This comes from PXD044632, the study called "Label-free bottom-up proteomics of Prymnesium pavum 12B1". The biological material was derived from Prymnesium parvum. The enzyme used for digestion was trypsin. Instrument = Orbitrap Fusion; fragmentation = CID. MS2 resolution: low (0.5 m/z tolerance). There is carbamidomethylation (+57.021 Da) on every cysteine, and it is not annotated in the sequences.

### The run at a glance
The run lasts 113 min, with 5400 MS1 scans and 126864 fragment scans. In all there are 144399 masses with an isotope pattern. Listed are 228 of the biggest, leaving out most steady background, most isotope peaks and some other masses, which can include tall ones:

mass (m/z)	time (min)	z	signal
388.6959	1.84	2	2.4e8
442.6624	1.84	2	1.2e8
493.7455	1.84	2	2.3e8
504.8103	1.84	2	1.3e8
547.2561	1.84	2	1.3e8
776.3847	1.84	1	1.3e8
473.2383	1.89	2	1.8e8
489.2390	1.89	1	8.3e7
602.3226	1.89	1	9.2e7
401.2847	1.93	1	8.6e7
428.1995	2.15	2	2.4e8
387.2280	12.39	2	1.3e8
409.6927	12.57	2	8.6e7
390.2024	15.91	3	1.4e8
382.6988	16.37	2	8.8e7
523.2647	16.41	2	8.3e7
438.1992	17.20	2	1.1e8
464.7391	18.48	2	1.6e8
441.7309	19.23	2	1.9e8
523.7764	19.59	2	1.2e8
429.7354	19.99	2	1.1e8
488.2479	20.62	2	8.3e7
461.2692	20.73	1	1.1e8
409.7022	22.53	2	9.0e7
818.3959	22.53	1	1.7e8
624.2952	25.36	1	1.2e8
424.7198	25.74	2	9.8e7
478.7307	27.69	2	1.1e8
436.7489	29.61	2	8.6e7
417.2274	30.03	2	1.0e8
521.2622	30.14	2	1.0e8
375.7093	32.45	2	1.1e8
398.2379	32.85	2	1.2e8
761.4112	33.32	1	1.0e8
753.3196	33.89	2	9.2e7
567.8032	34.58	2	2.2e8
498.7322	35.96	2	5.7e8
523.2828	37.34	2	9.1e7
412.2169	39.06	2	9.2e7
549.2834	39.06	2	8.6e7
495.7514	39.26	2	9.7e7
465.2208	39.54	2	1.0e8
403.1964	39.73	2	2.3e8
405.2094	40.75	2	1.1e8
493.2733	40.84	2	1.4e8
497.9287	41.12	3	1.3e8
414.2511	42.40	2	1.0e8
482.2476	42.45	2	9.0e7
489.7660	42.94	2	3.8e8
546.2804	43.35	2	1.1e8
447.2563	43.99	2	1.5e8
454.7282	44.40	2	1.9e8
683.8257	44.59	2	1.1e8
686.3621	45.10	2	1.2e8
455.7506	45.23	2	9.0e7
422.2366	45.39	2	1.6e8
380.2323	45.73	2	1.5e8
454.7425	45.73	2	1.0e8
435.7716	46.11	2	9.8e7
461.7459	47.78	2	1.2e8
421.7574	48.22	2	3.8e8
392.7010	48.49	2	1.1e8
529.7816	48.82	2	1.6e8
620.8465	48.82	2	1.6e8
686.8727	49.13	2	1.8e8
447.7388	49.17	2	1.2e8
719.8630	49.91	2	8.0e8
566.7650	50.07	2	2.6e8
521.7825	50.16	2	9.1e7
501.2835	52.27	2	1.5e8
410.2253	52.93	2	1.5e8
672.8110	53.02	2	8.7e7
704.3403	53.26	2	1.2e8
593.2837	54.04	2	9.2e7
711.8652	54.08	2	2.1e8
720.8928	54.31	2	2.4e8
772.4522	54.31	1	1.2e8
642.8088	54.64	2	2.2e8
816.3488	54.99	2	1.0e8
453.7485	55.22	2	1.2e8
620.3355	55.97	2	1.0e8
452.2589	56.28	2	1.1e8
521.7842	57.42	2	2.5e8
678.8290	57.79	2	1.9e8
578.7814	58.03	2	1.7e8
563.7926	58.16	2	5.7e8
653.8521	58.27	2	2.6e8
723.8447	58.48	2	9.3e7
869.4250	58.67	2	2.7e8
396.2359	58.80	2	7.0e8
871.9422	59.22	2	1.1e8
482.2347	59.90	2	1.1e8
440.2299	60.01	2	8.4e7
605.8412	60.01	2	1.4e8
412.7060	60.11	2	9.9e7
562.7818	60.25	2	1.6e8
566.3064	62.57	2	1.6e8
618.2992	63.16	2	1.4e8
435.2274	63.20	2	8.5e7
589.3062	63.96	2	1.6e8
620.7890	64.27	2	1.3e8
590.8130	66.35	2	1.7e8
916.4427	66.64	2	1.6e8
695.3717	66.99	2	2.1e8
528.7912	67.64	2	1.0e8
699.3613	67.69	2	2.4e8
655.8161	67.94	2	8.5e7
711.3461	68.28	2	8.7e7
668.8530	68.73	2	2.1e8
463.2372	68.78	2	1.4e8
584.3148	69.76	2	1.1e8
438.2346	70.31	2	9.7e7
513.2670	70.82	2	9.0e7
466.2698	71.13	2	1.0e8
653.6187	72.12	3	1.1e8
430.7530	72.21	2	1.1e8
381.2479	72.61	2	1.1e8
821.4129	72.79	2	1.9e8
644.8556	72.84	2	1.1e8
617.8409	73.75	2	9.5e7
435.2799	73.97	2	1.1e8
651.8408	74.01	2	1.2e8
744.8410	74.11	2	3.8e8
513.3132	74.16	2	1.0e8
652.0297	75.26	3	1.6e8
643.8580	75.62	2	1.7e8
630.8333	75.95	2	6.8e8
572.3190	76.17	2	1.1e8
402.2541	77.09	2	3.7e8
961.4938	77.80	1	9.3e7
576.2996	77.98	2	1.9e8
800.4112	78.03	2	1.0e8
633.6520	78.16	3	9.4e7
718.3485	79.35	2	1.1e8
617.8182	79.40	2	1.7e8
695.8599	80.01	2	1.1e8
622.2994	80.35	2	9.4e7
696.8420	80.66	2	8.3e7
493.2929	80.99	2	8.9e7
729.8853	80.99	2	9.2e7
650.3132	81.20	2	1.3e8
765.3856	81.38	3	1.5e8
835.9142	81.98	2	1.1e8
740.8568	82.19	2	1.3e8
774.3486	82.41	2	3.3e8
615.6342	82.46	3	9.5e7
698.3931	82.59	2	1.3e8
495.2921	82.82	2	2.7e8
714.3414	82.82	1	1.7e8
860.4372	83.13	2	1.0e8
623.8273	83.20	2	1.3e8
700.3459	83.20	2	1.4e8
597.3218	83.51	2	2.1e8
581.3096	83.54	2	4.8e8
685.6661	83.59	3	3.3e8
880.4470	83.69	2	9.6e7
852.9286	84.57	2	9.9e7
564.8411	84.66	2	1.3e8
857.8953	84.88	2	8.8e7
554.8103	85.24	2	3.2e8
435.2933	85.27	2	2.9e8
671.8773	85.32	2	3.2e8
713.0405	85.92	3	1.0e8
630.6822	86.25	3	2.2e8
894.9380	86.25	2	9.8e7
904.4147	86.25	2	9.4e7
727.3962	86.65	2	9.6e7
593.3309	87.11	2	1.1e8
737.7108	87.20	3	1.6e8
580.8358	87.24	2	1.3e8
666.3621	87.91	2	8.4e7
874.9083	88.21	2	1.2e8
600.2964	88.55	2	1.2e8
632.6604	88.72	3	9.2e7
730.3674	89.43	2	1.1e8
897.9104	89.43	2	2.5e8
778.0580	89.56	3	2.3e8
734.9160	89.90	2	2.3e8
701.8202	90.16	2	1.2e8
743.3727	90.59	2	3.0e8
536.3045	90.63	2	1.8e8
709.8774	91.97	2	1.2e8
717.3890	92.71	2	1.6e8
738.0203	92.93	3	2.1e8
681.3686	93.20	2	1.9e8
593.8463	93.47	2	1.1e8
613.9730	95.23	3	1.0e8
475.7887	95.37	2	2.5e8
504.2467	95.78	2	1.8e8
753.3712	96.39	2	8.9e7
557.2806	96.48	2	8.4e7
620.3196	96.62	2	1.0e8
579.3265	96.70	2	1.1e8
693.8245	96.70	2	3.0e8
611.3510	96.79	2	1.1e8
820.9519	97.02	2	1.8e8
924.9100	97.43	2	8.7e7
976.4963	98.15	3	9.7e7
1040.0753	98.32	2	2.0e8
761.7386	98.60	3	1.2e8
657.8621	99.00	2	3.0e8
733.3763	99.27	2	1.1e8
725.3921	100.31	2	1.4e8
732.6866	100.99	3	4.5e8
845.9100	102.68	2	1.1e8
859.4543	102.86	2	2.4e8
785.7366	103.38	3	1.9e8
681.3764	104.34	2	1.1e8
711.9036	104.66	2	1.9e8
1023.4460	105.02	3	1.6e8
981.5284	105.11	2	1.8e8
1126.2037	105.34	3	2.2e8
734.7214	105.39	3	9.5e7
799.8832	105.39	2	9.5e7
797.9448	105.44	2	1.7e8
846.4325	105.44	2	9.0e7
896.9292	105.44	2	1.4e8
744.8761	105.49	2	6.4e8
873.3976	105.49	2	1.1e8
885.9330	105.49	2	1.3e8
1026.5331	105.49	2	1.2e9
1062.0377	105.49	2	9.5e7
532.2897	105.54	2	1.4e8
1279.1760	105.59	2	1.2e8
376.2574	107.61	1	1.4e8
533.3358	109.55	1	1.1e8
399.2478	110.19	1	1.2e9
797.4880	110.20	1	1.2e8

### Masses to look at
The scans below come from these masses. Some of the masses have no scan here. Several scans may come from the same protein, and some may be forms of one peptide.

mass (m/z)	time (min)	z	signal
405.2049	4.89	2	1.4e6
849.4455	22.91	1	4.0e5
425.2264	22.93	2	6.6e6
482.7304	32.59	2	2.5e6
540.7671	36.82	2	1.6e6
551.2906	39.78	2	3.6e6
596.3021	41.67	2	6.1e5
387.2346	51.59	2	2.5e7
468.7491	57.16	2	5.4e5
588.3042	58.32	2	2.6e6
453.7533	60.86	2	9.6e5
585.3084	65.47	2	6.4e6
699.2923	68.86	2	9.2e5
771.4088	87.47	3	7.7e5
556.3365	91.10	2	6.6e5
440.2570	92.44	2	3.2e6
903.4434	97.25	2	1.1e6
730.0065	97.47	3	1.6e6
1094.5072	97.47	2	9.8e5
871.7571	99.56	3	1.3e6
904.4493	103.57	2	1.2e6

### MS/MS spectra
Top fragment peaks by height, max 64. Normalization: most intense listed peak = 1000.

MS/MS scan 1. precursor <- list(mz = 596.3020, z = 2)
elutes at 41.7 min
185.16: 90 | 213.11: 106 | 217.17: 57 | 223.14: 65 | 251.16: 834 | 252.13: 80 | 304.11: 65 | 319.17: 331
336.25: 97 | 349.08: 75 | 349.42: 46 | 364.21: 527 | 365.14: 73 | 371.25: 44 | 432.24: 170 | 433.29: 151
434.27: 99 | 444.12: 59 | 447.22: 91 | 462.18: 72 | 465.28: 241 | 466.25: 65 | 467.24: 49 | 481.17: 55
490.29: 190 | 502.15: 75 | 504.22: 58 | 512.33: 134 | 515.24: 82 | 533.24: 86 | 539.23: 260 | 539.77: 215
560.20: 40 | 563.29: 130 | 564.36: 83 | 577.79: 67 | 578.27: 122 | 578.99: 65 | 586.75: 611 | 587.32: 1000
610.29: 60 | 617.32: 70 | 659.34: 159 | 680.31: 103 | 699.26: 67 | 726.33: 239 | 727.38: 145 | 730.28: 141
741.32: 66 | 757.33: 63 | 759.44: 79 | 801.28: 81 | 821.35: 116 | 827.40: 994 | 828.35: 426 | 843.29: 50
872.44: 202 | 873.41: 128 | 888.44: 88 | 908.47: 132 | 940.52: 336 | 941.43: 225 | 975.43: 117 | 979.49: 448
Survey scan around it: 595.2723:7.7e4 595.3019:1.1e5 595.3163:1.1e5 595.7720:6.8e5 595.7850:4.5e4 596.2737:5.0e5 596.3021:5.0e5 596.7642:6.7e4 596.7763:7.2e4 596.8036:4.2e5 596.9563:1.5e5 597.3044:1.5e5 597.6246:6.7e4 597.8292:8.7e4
First choice: VIASGM[+15.9949]LAEER [0.99]
From: B30.2/SPRY domain-containing protein (AB1Y20_019703, A0AB34JRU4)
Interpreted peaks: 304.11 (y_2); 504.22 (y_4); 617.32 (y_5); 821.35 (y_7); 908.47 (y_8); 979.49 (y_9); 490.29 (y_9^2); 213.11 (b_2); 371.25 (b_4); 759.44 (b_8); 888.44 (b_9); 741.32 (b_8-18); 185.16 (a_2); 587.32 (precursor-18^2)

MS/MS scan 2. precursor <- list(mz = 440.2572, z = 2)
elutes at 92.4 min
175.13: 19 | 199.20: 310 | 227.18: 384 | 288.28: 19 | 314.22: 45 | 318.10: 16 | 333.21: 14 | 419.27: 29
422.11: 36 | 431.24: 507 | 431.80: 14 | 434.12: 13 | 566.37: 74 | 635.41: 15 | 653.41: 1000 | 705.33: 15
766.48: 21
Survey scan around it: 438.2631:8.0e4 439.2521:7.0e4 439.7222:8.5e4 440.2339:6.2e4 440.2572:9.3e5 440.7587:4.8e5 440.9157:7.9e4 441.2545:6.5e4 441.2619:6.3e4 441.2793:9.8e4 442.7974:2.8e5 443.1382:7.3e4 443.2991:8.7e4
First choice: LLSFMLR [0.98]
From: Pyruvate phosphate dikinase AMP/ATP-binding domain-containing protein (AB1Y20_016563, A0AB34IA73)
Interpreted peaks: 175.13 (y_1); 288.28 (y_2); 419.27 (y_3); 566.37 (y_4); 653.41 (y_5); 766.48 (y_6); 227.18 (b_2); 314.22 (b_3); 199.20 (a_2); 431.24 (precursor-18^2)

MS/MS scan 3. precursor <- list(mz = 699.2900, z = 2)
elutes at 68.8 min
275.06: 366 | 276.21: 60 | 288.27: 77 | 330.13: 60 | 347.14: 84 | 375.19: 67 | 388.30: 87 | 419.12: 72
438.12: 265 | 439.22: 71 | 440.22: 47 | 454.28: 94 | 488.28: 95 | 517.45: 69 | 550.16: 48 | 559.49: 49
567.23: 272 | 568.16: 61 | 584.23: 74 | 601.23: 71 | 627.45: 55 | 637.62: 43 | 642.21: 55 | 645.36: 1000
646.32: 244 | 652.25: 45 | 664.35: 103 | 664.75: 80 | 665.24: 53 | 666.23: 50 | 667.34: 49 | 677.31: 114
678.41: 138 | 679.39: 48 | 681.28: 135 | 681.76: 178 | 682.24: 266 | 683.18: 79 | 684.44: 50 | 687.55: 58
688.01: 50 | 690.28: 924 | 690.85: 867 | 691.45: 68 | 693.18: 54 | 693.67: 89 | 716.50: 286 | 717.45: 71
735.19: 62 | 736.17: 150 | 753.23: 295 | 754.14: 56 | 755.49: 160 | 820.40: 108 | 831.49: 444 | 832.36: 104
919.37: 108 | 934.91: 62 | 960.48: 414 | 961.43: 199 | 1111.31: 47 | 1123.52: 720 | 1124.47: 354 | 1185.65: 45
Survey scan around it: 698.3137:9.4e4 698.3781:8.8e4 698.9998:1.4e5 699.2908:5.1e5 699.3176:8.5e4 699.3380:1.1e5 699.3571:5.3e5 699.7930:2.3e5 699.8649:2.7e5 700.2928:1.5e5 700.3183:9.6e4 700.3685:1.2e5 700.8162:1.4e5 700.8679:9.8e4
First choice: NCYEDAPEMLR [0.99]
From: CobW C-terminal domain-containing protein (AB1Y20_007273, A0AB34IUB9)
Interpreted peaks: 288.27 (y_2); 419.12 (y_3); 645.36 (y_5); 716.50 (y_6); 831.49 (y_7); 960.48 (y_8); 1123.52 (y_9); 275.06 (b_2); 438.12 (b_3); 567.23 (b_4); 682.24 (b_5); 753.23 (b_6); 627.45 (y_5-18); 550.16 (b_4-17); 735.19 (b_6-18); 736.17 (b_6-17); 690.28 (precursor-18^2); 439.22 (b_3+i); 568.16 (b_4+i); 646.32 (y_5+i); 683.18 (b_5+i); 717.45 (y_6+i); 754.14 (b_6+i); 961.43 (y_8+i); 1124.47 (y_9+i)

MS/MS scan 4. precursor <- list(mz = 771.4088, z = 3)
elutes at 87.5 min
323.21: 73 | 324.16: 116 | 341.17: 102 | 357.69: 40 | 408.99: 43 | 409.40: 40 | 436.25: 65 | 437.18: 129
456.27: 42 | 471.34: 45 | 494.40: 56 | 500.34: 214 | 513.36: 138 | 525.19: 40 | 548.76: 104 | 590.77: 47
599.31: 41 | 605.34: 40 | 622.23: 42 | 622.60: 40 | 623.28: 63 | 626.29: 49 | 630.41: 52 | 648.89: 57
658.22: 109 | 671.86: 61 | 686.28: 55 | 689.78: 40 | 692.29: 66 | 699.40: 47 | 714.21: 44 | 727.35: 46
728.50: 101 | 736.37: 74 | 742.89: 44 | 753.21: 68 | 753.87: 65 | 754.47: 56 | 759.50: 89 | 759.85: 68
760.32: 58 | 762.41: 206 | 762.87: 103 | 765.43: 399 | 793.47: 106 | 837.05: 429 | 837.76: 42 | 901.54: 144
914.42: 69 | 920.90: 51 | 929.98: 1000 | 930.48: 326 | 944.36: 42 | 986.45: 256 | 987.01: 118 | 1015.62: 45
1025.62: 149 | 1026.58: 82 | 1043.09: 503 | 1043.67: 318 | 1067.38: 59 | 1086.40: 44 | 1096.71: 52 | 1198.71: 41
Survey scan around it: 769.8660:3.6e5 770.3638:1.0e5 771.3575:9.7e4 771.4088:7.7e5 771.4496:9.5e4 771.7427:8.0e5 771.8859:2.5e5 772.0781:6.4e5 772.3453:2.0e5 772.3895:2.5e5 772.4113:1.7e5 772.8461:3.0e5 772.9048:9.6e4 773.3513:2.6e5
First choice: QVLLGESTTSSIAPVDGWAKPR [0.99]
From: Dipeptidase (AB1Y20_004380, A0AB34IZ61)
Interpreted peaks: 471.34 (y_4); 1025.62 (y_9); 513.36 (y_9^2); 1096.71 (y_10); 548.76 (y_10^2); 605.34 (y_11^2); 648.89 (y_12^2); 793.47 (y_15^2); 837.05 (y_16^2); 929.98 (y_18^2); 986.45 (y_19^2); 658.22 (y_19^3); 1043.09 (y_20^2); 341.17 (b_3); 727.35 (b_7); 323.21 (b_3-18); 324.16 (b_3-17); 436.25 (b_4-18); 437.18 (b_4-17); 494.40 (b_5-17); 1198.71 (b_12-18); 901.54 (y_17^2 or a_9); 765.43 (precursor-18^3); 1026.58 (y_9+i)

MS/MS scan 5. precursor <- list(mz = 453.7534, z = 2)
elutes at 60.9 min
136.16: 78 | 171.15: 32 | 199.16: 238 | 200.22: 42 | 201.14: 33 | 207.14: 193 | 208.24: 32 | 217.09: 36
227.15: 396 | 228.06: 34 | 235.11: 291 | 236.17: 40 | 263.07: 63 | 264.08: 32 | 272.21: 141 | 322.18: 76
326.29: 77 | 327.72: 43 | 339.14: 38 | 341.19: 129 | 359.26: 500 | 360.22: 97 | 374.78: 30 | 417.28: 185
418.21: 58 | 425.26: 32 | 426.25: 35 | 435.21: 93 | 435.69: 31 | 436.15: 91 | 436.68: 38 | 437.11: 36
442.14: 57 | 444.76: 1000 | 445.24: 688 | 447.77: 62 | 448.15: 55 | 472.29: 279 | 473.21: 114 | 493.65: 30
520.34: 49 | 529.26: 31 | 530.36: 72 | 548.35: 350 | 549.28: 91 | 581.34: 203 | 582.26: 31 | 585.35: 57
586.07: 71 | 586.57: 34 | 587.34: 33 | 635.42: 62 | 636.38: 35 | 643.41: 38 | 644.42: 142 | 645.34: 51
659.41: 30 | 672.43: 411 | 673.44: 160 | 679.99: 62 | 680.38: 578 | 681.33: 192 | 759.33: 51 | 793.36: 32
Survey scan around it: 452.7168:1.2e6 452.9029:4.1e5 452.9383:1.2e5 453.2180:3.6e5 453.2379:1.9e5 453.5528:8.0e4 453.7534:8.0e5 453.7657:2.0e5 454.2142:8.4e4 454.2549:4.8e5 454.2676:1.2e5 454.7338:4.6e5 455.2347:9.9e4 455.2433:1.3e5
First choice: AYSLLSPR [0.99]
From: Dipeptidase (AB1Y20_004380, A0AB34IZ61)
Interpreted peaks: 272.21 (y_2); 359.26 (y_3); 472.29 (y_4); 585.35 (y_5); 672.43 (y_6); 235.11 (b_2); 322.18 (b_3); 435.21 (b_4); 548.35 (b_5); 635.42 (b_6); 341.19 (y_3-18); 217.09 (b_2-18); 417.28 (b_4-18); 530.36 (b_5-18); 207.14 (a_2); 520.34 (a_5); 444.76 (precursor-18^2); 136.16 (Y immonium); 360.22 (y_3+i); 418.21 (b_4-18+i); 473.21 (y_4+i); 549.28 (b_5+i); 673.44 (y_6+i)

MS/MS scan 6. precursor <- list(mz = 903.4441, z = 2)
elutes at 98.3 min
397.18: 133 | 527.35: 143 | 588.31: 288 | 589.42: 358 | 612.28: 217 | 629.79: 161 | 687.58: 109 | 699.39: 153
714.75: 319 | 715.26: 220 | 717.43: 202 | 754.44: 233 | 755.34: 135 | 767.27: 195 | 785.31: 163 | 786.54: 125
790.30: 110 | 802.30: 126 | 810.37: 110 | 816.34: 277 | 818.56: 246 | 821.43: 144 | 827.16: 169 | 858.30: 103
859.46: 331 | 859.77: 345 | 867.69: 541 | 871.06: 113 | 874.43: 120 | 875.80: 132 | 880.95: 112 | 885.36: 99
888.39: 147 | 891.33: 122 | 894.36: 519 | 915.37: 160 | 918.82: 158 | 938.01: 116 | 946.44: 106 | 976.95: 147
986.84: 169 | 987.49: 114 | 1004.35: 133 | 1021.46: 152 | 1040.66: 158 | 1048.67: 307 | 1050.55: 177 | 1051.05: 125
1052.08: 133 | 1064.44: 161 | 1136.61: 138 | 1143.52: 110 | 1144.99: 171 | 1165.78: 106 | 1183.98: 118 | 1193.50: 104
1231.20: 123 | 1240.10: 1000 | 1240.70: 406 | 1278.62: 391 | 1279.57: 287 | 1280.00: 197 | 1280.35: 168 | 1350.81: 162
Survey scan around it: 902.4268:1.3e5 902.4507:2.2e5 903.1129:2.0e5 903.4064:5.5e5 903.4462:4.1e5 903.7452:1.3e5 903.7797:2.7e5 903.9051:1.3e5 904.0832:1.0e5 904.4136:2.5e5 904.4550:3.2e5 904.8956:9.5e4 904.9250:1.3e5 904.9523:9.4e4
First choice: not identified

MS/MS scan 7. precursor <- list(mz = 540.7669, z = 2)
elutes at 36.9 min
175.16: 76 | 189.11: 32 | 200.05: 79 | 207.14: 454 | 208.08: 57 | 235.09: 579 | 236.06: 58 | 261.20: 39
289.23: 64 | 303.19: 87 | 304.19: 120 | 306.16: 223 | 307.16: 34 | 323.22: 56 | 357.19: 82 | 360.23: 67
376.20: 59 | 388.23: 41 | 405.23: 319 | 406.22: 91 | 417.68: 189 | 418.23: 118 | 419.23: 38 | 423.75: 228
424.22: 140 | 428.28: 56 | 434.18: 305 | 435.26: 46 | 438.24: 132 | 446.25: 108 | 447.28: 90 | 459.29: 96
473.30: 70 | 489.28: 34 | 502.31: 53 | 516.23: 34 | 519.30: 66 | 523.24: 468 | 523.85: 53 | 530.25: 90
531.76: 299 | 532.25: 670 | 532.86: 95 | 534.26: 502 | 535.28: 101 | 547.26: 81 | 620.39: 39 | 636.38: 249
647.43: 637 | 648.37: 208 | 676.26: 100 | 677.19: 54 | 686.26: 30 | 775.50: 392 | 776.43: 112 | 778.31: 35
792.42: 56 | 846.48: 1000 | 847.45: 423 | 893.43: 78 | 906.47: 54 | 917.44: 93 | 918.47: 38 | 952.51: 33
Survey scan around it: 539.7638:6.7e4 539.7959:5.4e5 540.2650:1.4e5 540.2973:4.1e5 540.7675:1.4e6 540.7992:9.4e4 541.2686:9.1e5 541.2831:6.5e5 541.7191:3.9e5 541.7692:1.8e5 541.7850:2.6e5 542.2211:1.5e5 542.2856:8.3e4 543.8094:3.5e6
First choice: YAAQLETER [0.99]
From: Uncharacterized protein (AB1Y20_011041, A0AB34ILR7)
Interpreted peaks: 175.16 (y_1); 304.19 (y_2); 405.23 (y_3); 534.26 (y_4); 647.43 (y_5); 775.50 (y_6); 846.48 (y_7); 423.75 (y_7^2); 917.44 (y_8); 459.29 (y_8^2); 235.09 (b_2); 306.16 (b_3); 434.18 (b_4); 547.26 (b_5); 676.26 (b_6); 906.47 (b_8); 516.23 (y_4-18); 530.25 (b_5-17); 207.14 (a_2); 519.30 (a_5); 532.25 (precursor-18^2); 406.22 (y_3+i); 435.26 (b_4+i); 535.28 (y_4+i); 648.37 (y_5+i); 677.19 (b_6+i); 776.43 (y_6+i); 847.45 (y_7+i); 918.47 (y_8+i)

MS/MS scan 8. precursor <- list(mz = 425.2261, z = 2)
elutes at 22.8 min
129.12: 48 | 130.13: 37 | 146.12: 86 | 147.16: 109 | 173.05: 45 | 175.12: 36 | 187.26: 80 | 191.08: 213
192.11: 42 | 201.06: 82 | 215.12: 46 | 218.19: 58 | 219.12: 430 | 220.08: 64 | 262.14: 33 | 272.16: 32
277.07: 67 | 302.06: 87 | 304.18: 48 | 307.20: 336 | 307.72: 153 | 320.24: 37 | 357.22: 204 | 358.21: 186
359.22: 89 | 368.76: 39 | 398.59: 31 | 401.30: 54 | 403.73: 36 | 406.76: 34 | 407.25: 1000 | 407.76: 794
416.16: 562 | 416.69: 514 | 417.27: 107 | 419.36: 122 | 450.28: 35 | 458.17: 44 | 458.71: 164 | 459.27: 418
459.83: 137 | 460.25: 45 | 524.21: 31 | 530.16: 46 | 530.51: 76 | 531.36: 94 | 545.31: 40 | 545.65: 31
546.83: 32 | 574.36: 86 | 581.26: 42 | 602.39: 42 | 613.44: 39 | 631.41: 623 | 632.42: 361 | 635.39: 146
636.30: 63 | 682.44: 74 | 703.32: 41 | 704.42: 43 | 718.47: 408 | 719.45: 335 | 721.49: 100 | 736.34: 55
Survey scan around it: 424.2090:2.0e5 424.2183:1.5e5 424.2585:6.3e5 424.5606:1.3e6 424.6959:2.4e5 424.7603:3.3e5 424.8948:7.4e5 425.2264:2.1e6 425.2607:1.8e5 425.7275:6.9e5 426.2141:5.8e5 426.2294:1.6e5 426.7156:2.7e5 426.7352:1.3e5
First choice: MSTAQIAK [0.99]
From: Pyruvate phosphate dikinase AMP/ATP-binding domain-containing protein (AB1Y20_016563, A0AB34IA73)
Interpreted peaks: 147.16 (y_1); 218.19 (y_2); 459.27 (y_4); 631.41 (y_6); 718.47 (y_7); 219.12 (b_2); 320.24 (b_3); 703.32 (b_7); 129.12 (y_1-18); 613.44 (y_6-18); 201.06 (b_2-18); 302.06 (b_3-18); 191.08 (a_2); 416.16 (precursor-18^2)

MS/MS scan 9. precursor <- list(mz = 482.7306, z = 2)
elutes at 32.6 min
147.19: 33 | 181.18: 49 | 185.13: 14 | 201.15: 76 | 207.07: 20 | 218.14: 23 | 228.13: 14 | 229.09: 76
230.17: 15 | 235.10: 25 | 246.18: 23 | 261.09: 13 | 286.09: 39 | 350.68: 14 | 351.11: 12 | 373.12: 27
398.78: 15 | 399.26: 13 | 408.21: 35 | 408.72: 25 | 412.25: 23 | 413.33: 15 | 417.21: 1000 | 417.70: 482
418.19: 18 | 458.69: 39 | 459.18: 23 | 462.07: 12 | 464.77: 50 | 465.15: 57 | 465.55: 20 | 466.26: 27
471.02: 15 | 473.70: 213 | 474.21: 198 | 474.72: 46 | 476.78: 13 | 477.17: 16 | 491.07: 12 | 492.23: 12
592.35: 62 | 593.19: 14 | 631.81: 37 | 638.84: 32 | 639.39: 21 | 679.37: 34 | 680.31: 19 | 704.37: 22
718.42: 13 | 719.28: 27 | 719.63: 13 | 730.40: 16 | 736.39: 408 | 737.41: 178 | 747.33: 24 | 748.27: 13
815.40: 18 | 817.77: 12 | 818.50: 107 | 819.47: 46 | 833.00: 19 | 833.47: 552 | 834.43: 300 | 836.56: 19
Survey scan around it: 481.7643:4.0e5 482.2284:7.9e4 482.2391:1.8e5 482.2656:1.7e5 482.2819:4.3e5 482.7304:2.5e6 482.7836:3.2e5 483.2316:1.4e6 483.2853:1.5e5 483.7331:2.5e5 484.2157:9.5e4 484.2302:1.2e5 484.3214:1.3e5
First choice: MPGSTCLAK [0.99]
From: B30.2/SPRY domain-containing protein (AB1Y20_019703, A0AB34JRU4)
Interpreted peaks: 147.19 (y_1); 218.14 (y_2); 246.18 (y_4^2); 592.35 (y_5); 679.37 (y_6); 736.39 (y_7); 833.47 (y_8); 417.21 (y_8^2); 229.09 (b_2); 286.09 (b_3); 373.12 (b_4); 747.33 (b_7); 818.50 (b_8); 473.70 (precursor-18^2); 593.19 (y_5+i); 680.31 (y_6+i); 737.41 (y_7+i); 748.27 (b_7+i); 819.47 (b_8+i); 834.43 (y_8+i)

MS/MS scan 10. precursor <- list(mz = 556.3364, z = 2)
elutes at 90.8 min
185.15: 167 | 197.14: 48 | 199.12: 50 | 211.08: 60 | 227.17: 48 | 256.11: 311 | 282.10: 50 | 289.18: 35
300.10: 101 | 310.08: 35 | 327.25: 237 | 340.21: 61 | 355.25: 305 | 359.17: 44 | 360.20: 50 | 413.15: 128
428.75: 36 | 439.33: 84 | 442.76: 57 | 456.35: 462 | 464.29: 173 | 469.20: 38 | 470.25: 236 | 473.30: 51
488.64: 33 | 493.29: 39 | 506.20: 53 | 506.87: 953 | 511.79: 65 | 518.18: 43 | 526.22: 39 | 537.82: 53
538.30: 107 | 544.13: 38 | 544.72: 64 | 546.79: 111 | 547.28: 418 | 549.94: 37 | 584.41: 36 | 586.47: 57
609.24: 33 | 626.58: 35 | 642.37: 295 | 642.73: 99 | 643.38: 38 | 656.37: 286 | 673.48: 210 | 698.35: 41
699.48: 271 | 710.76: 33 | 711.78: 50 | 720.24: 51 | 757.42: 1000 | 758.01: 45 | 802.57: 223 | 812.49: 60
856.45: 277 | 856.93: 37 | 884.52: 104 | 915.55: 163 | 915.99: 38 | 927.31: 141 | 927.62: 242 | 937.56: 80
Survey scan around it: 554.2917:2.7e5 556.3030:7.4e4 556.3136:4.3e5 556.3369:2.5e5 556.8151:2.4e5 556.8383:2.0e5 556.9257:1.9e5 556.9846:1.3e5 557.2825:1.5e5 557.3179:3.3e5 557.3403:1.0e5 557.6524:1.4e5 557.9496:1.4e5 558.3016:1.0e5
First choice: VPLESILAAAK [0.99]
From: CobW C-terminal domain-containing protein (AB1Y20_007273, A0AB34IUB9)
Interpreted peaks: 289.18 (y_3); 360.20 (y_4); 473.30 (y_5); 586.47 (y_6); 673.48 (y_7); 802.57 (y_8); 915.55 (y_9); 506.87 (y_10^2); 197.14 (b_2); 439.33 (b_4); 526.22 (b_5); 456.35 (y_5-17); 656.37 (y_7-17); 547.28 (precursor-18^2)

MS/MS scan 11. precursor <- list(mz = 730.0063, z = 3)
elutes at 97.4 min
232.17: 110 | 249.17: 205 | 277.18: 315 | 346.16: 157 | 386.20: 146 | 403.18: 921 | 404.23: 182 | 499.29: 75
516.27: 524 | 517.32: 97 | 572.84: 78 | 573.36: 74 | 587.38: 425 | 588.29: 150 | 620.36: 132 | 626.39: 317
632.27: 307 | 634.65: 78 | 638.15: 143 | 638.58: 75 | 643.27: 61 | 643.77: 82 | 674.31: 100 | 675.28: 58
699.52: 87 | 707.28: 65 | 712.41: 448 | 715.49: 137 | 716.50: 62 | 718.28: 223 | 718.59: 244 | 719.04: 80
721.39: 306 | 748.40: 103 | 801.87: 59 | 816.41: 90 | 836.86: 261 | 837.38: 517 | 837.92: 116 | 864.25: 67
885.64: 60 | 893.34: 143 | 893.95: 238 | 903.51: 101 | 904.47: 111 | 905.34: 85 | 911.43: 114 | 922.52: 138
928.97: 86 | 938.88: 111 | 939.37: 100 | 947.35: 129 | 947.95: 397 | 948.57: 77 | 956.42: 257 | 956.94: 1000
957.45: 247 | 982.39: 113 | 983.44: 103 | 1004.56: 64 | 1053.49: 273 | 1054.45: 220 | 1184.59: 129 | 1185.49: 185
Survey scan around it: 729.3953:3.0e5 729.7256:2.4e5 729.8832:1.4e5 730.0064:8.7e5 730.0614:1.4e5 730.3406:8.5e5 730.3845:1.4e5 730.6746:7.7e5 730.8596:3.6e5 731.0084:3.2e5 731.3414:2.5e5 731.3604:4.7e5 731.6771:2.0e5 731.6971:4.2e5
First choice: YLPNMEYAAMTSTQALGNGR [0.99]
From: Pyruvate phosphate dikinase AMP/ATP-binding domain-containing protein (AB1Y20_016563, A0AB34IA73)
Interpreted peaks: 232.17 (y_2); 346.16 (y_3); 403.18 (y_4); 516.27 (y_5); 587.38 (y_6); 715.49 (y_7); 816.41 (y_8); 903.51 (y_9); 1004.56 (y_10); 956.42 (y_18^2); 277.18 (b_2); 748.40 (b_6); 911.43 (b_7); 982.39 (b_8); 1053.49 (b_9); 1184.59 (b_10); 643.77 (b_11^2); 836.86 (b_15^2); 386.20 (y_4-17); 499.29 (y_5-17); 249.17 (a_2); 893.34 (b_7-18 or b_16^2); 404.23 (y_4+i); 517.32 (y_5+i); 588.29 (y_6+i); 716.50 (y_7+i); 1054.45 (b_9+i)

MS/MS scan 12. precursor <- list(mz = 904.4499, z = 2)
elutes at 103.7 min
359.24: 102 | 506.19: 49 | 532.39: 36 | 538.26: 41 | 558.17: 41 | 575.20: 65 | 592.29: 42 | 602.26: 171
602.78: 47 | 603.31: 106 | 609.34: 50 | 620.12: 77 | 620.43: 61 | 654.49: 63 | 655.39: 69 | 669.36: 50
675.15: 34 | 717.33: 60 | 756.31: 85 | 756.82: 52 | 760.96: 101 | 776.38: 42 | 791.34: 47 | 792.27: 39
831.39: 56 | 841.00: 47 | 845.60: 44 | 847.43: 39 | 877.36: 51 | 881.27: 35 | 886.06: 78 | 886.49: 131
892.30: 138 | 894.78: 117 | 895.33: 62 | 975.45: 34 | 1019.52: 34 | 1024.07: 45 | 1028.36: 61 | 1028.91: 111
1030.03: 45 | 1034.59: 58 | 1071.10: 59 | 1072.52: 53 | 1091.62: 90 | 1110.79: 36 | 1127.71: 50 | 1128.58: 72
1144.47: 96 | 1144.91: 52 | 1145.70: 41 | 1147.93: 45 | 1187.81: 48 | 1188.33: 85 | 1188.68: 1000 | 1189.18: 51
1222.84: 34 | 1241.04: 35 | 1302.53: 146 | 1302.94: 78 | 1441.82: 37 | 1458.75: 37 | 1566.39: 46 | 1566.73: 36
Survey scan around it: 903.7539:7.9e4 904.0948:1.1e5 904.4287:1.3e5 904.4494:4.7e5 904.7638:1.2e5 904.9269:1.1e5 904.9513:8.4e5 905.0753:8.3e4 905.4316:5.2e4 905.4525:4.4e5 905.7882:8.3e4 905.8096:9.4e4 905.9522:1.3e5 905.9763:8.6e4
First choice: TWAFNPPTGNLYIGEK [0.90]
From: B30.2/SPRY domain-containing protein (AB1Y20_019703, A0AB34JRU4)
Interpreted peaks: 609.34 (y_5); 1091.62 (y_10); 1188.68 (y_11); 1302.53 (y_12); 760.96 (y_14^2); 359.24 (b_3); 506.19 (b_4); 620.43 (b_5); 717.33 (b_6); 602.26 (b_5-18); 1458.75 (b_13-17)

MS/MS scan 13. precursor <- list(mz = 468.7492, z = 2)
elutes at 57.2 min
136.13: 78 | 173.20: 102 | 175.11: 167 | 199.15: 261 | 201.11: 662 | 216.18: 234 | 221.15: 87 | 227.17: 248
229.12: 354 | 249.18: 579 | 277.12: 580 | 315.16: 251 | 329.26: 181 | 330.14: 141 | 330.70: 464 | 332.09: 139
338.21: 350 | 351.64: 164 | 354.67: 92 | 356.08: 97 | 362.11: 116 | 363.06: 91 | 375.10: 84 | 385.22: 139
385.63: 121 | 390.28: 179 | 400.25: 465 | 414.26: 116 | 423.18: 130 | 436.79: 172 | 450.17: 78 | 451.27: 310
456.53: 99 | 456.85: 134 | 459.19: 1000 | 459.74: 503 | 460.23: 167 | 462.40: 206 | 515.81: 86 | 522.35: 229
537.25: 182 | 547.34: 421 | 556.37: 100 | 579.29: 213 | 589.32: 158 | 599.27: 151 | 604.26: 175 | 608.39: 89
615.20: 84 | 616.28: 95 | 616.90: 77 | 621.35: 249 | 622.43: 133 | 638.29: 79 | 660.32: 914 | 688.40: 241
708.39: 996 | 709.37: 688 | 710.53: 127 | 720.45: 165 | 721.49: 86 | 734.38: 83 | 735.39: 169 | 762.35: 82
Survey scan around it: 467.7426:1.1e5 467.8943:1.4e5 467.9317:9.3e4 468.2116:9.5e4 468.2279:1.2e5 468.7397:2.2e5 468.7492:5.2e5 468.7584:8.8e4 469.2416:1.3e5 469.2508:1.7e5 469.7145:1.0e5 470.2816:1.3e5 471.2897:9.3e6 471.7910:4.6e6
First choice: YLLM[+15.9949]APGR [0.99]
From: Pyruvate phosphate dikinase AMP/ATP-binding domain-containing protein (AB1Y20_016563, A0AB34IA73)
Interpreted peaks: 175.11 (y_1); 329.26 (y_3); 400.25 (y_4); 201.11 (y_4^2); 547.34 (y_5); 660.32 (y_6); 330.70 (y_6^2); 277.12 (b_2); 390.28 (b_3); 537.25 (b_4); 608.39 (b_5); 762.35 (b_7); 249.18 (a_2); 459.74 (precursor-18^2)

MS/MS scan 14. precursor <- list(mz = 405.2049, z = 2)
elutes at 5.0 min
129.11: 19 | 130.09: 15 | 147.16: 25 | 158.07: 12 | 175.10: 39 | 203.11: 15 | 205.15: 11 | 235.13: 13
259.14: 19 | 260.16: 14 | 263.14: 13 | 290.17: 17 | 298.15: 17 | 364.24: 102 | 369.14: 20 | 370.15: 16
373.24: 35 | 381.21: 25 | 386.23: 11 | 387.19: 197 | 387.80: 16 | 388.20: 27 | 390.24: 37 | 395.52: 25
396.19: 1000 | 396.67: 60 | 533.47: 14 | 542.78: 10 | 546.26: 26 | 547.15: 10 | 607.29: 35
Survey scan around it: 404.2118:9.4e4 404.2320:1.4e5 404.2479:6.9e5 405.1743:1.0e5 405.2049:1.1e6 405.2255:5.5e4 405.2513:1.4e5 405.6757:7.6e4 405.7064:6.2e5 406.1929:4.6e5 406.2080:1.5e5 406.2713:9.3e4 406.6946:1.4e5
First choice: unassigned

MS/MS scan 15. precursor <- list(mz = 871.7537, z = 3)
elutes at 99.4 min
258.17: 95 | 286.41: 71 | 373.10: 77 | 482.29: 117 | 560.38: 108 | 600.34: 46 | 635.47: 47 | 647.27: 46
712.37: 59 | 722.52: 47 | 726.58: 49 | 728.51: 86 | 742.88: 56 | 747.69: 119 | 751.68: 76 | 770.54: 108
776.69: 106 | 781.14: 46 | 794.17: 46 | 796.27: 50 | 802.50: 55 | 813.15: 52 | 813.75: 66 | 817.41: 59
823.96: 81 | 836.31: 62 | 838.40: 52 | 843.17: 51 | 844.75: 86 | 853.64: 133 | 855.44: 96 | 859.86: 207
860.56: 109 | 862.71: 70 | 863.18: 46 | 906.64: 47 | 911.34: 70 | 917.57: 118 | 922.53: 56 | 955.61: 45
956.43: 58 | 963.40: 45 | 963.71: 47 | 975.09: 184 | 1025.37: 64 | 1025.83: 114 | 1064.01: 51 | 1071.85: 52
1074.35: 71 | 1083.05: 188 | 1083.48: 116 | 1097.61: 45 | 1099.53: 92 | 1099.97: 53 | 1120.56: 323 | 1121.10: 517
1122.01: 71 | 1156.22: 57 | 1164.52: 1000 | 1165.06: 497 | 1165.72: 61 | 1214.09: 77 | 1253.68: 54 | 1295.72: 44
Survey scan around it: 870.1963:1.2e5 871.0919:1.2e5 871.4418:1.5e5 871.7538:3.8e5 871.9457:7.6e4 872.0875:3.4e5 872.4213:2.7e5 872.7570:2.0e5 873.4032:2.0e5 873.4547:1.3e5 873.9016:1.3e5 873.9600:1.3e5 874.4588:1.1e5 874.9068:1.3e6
First choice: WVYDTDDDNELQRPDVGIPLPR [0.99]
From: Glycosyltransferase 2-like domain-containing protein (AB1Y20_009485, A0AB34K570)
Interpreted peaks: 482.29 (y_4); 751.68 (y_7); 963.71 (y_9); 560.38 (y_10^2); 802.50 (y_14^2); 859.86 (y_15^2); 917.57 (y_16^2); 975.09 (y_17^2); 1025.83 (y_18^2); 1083.05 (y_19^2); 1164.52 (y_20^2); 776.69 (y_20^3); 1214.09 (y_21^2); 747.69 (b_12^2); 635.47 (y_6-17); 647.27 (b_5-18); 258.17 (a_2)

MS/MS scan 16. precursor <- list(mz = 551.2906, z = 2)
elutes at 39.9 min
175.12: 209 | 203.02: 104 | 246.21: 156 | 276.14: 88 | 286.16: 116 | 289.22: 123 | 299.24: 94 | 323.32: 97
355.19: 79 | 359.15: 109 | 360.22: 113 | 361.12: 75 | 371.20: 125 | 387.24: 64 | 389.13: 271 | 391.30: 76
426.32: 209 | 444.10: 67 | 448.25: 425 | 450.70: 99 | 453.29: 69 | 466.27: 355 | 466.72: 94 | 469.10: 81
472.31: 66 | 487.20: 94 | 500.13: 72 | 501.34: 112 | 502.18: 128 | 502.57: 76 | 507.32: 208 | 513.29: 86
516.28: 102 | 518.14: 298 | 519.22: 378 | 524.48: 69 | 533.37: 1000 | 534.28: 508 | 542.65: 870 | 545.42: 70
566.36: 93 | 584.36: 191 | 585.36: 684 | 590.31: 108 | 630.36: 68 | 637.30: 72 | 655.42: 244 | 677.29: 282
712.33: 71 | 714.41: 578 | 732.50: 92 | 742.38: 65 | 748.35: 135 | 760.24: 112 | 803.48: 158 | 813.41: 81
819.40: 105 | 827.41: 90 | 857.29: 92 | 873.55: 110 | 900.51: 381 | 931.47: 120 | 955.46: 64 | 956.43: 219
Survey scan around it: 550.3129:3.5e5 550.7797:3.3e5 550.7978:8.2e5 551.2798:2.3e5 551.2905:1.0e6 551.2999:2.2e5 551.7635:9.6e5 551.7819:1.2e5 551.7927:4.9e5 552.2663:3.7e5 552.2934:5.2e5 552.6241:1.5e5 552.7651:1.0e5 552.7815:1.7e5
First choice: unidentified

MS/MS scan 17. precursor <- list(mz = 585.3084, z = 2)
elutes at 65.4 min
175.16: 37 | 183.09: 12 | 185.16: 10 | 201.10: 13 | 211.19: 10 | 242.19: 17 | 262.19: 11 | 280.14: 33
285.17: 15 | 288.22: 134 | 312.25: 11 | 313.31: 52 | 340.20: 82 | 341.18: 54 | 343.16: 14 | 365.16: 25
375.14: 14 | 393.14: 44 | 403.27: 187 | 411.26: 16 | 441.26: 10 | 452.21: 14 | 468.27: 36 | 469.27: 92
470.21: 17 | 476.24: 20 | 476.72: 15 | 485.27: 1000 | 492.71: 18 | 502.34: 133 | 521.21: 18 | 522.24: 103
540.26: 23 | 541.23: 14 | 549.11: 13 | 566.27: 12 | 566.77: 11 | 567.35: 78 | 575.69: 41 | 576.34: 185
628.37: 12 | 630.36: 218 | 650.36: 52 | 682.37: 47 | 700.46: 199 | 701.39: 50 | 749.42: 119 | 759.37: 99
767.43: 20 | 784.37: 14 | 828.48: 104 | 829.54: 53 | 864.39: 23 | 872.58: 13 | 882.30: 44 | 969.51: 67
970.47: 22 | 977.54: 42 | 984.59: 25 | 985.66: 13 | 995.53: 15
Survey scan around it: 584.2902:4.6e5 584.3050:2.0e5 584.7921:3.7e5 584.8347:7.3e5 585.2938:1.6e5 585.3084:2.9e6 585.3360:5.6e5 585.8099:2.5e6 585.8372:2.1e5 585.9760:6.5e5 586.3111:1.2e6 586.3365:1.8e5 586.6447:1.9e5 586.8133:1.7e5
First choice: EAPLEQVDIR [0.99]
From: Pyruvate phosphate dikinase AMP/ATP-binding domain-containing protein (AB1Y20_016563, A0AB34IA73)
Interpreted peaks: 175.16 (y_1); 288.22 (y_2); 403.27 (y_3); 502.34 (y_4); 630.36 (y_5); 759.37 (y_6); 969.51 (y_8); 540.26 (b_5); 882.30 (b_8); 280.14 (b_3-18); 393.14 (b_4-18); 522.24 (b_5-18); 650.36 (b_6-18); 749.42 (b_7-18); 864.39 (b_8-18); 977.54 (b_9-18); 485.27 (y_8^2 or y_4-17); 576.34 (precursor-18^2); 970.47 (y_8+i)

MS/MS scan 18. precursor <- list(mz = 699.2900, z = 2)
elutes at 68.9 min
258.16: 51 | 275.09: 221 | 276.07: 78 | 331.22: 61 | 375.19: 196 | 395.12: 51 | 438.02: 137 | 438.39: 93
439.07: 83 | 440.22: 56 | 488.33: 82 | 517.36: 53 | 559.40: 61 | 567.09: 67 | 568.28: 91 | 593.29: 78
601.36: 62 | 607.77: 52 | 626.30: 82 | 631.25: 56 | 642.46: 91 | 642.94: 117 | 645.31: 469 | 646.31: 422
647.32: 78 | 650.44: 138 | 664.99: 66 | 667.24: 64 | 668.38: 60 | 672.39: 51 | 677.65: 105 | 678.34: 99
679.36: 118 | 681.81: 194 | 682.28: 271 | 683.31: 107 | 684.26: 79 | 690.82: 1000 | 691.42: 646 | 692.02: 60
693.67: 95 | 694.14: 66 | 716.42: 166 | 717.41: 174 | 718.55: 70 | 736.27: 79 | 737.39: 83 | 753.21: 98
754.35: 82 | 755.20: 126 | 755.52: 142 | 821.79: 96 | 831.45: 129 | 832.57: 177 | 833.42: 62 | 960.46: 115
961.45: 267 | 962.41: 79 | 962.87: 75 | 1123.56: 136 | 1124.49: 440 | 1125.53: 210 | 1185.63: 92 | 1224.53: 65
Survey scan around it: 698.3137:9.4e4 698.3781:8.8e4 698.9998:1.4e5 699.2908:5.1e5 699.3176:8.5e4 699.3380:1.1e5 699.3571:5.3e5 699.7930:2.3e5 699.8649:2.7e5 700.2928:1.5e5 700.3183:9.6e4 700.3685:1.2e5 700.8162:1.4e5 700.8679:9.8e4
Same precursor as scan 3 and at about the same time. Shared peaks include scan 3's b_4, b_5, b_6, y_5, y_6, y_7, y_8 and y_9.
First choice: NCYEDAPEMLR [0.99]
From: CobW C-terminal domain-containing protein (AB1Y20_007273, A0AB34IUB9)
Interpreted peaks: 645.31 (y_5); 716.42 (y_6); 831.45 (y_7); 960.46 (y_8); 1123.56 (y_9); 642.46 (y_10^2); 275.09 (b_2); 438.02 (b_3); 567.09 (b_4); 682.28 (b_5); 753.21 (b_6); 258.16 (b_2-17); 736.27 (b_6-17); 961.45 (b_8-18); 683.31 (b_5+i)

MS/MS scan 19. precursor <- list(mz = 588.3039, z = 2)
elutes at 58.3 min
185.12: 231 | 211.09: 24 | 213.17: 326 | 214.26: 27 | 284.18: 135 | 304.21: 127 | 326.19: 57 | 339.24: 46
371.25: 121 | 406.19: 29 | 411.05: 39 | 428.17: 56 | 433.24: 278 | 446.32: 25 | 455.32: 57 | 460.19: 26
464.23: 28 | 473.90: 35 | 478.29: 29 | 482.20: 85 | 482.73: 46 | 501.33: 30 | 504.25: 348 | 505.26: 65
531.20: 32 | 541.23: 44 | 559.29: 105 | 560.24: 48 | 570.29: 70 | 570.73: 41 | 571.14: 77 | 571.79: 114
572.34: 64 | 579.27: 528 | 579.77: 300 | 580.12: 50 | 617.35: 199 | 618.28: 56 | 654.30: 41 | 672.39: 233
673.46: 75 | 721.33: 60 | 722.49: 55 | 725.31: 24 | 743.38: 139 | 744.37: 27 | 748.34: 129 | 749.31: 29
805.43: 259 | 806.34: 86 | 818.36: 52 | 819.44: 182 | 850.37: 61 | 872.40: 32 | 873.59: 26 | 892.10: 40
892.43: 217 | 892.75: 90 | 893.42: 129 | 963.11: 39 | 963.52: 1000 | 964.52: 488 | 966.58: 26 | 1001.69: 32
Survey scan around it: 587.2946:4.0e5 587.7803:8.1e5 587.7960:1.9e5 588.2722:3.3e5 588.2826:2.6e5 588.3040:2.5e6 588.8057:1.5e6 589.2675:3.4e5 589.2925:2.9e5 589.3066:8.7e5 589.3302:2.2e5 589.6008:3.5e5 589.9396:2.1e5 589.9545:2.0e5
Relative to scan 1, this peptide measures about 16.00 Da lighter. Shared peaks include that scan's b_2, b_4, y_2, y_4 and y_5. Moved by the same mass: that scan's b_8 to 743.38, b_9 to 872.40, y_7 to 805.43, y_8 to 892.43, y_9 to 963.52.
First choice: VIASGMLAEER [0.99]
From: B30.2/SPRY domain-containing protein (AB1Y20_019703, A0AB34JRU4)
Interpreted peaks: 304.21 (y_2); 433.24 (y_3); 504.25 (y_4); 617.35 (y_5); 748.34 (y_6); 805.43 (y_7); 892.43 (y_8); 963.52 (y_9); 482.20 (y_9^2); 213.17 (b_2); 284.18 (b_3); 371.25 (b_4); 428.17 (b_5); 559.29 (b_6); 672.39 (b_7); 743.38 (b_8); 872.40 (b_9); 541.23 (b_6-18); 654.30 (b_7-18); 185.12 (a_2); 579.27 (precursor-18^2); 505.26 (y_4+i); 560.24 (b_6+i); 618.28 (y_5+i); 673.46 (b_7+i); 744.37 (b_8+i); 749.31 (y_6+i); 806.34 (y_7+i); 964.52 (y_9+i)

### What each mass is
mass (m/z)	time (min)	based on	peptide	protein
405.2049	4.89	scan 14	unknown	-
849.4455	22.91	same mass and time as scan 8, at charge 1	MSTAQIAK	Pyruvate phosphate dikinase AMP/ATP-binding domain-containing protein (A0AB34IA73)
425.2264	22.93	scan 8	MSTAQIAK	Pyruvate phosphate dikinase AMP/ATP-binding domain-containing protein (A0AB34IA73)
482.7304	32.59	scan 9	MPGSTCLAK	B30.2/SPRY domain-containing protein (A0AB34JRU4)
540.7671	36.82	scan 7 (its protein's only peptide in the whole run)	YAAQLETER	Uncharacterized protein (A0AB34ILR7) (rests on one peptide)
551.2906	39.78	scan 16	unknown	-
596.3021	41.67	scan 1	VIASGM[+15.9949]LAEER	B30.2/SPRY domain-containing protein (A0AB34JRU4)
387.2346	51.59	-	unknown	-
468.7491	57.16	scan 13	YLLM[+15.9949]APGR	Pyruvate phosphate dikinase AMP/ATP-binding domain-containing protein (A0AB34IA73)
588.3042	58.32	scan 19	VIASGMLAEER	B30.2/SPRY domain-containing protein (A0AB34JRU4)
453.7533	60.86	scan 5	AYSLLSPR	Dipeptidase (A0AB34IZ61)
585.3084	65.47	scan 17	EAPLEQVDIR	Pyruvate phosphate dikinase AMP/ATP-binding domain-containing protein (A0AB34IA73)
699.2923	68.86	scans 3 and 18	NCYEDAPEMLR	CobW C-terminal domain-containing protein (A0AB34IUB9)
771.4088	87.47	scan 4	QVLLGESTTSSIAPVDGWAKPR	Dipeptidase (A0AB34IZ61)
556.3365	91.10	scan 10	VPLESILAAAK	CobW C-terminal domain-containing protein (A0AB34IUB9)
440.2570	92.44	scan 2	LLSFMLR	Pyruvate phosphate dikinase AMP/ATP-binding domain-containing protein (A0AB34IA73)
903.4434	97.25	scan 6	unknown	-
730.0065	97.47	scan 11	YLPNMEYAAMTSTQALGNGR	Pyruvate phosphate dikinase AMP/ATP-binding domain-containing protein (A0AB34IA73)
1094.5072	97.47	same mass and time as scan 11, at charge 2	YLPNMEYAAMTSTQALGNGR	Pyruvate phosphate dikinase AMP/ATP-binding domain-containing protein (A0AB34IA73)
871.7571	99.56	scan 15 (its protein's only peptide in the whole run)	WVYDTDDDNELQRPDVGIPLPR	Glycosyltransferase 2-like domain-containing protein (A0AB34K570) (rests on one peptide)
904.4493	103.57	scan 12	TWAFNPPTGNLYIGEK	B30.2/SPRY domain-containing protein (A0AB34JRU4)

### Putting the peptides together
- Scans 1, 9, 12 and 19: 3 peptides of B30.2/SPRY domain-containing protein (AB1Y20_019703, A0AB34JRU4). These scans cover residues 29-39, 88-103 and 128-136 of its 206 residues.
- Scans 2, 8, 11, 13 and 17: 5 peptides of Pyruvate phosphate dikinase AMP/ATP-binding domain-containing protein (AB1Y20_016563, A0AB34IA73). These scans cover residues 833-842, 854-860, 911-930, 948-955 and 971-978 of its 1113 residues.
- Scans 3, 10 and 18: 2 peptides of CobW C-terminal domain-containing protein (AB1Y20_007273, A0AB34IUB9). These scans cover residues 148-158 and 253-263 of its 581 residues.
- Scans 4 and 5: 2 peptides of Dipeptidase (AB1Y20_004380, A0AB34IZ61). These scans cover residues 113-134 and 290-297 of its 687 residues.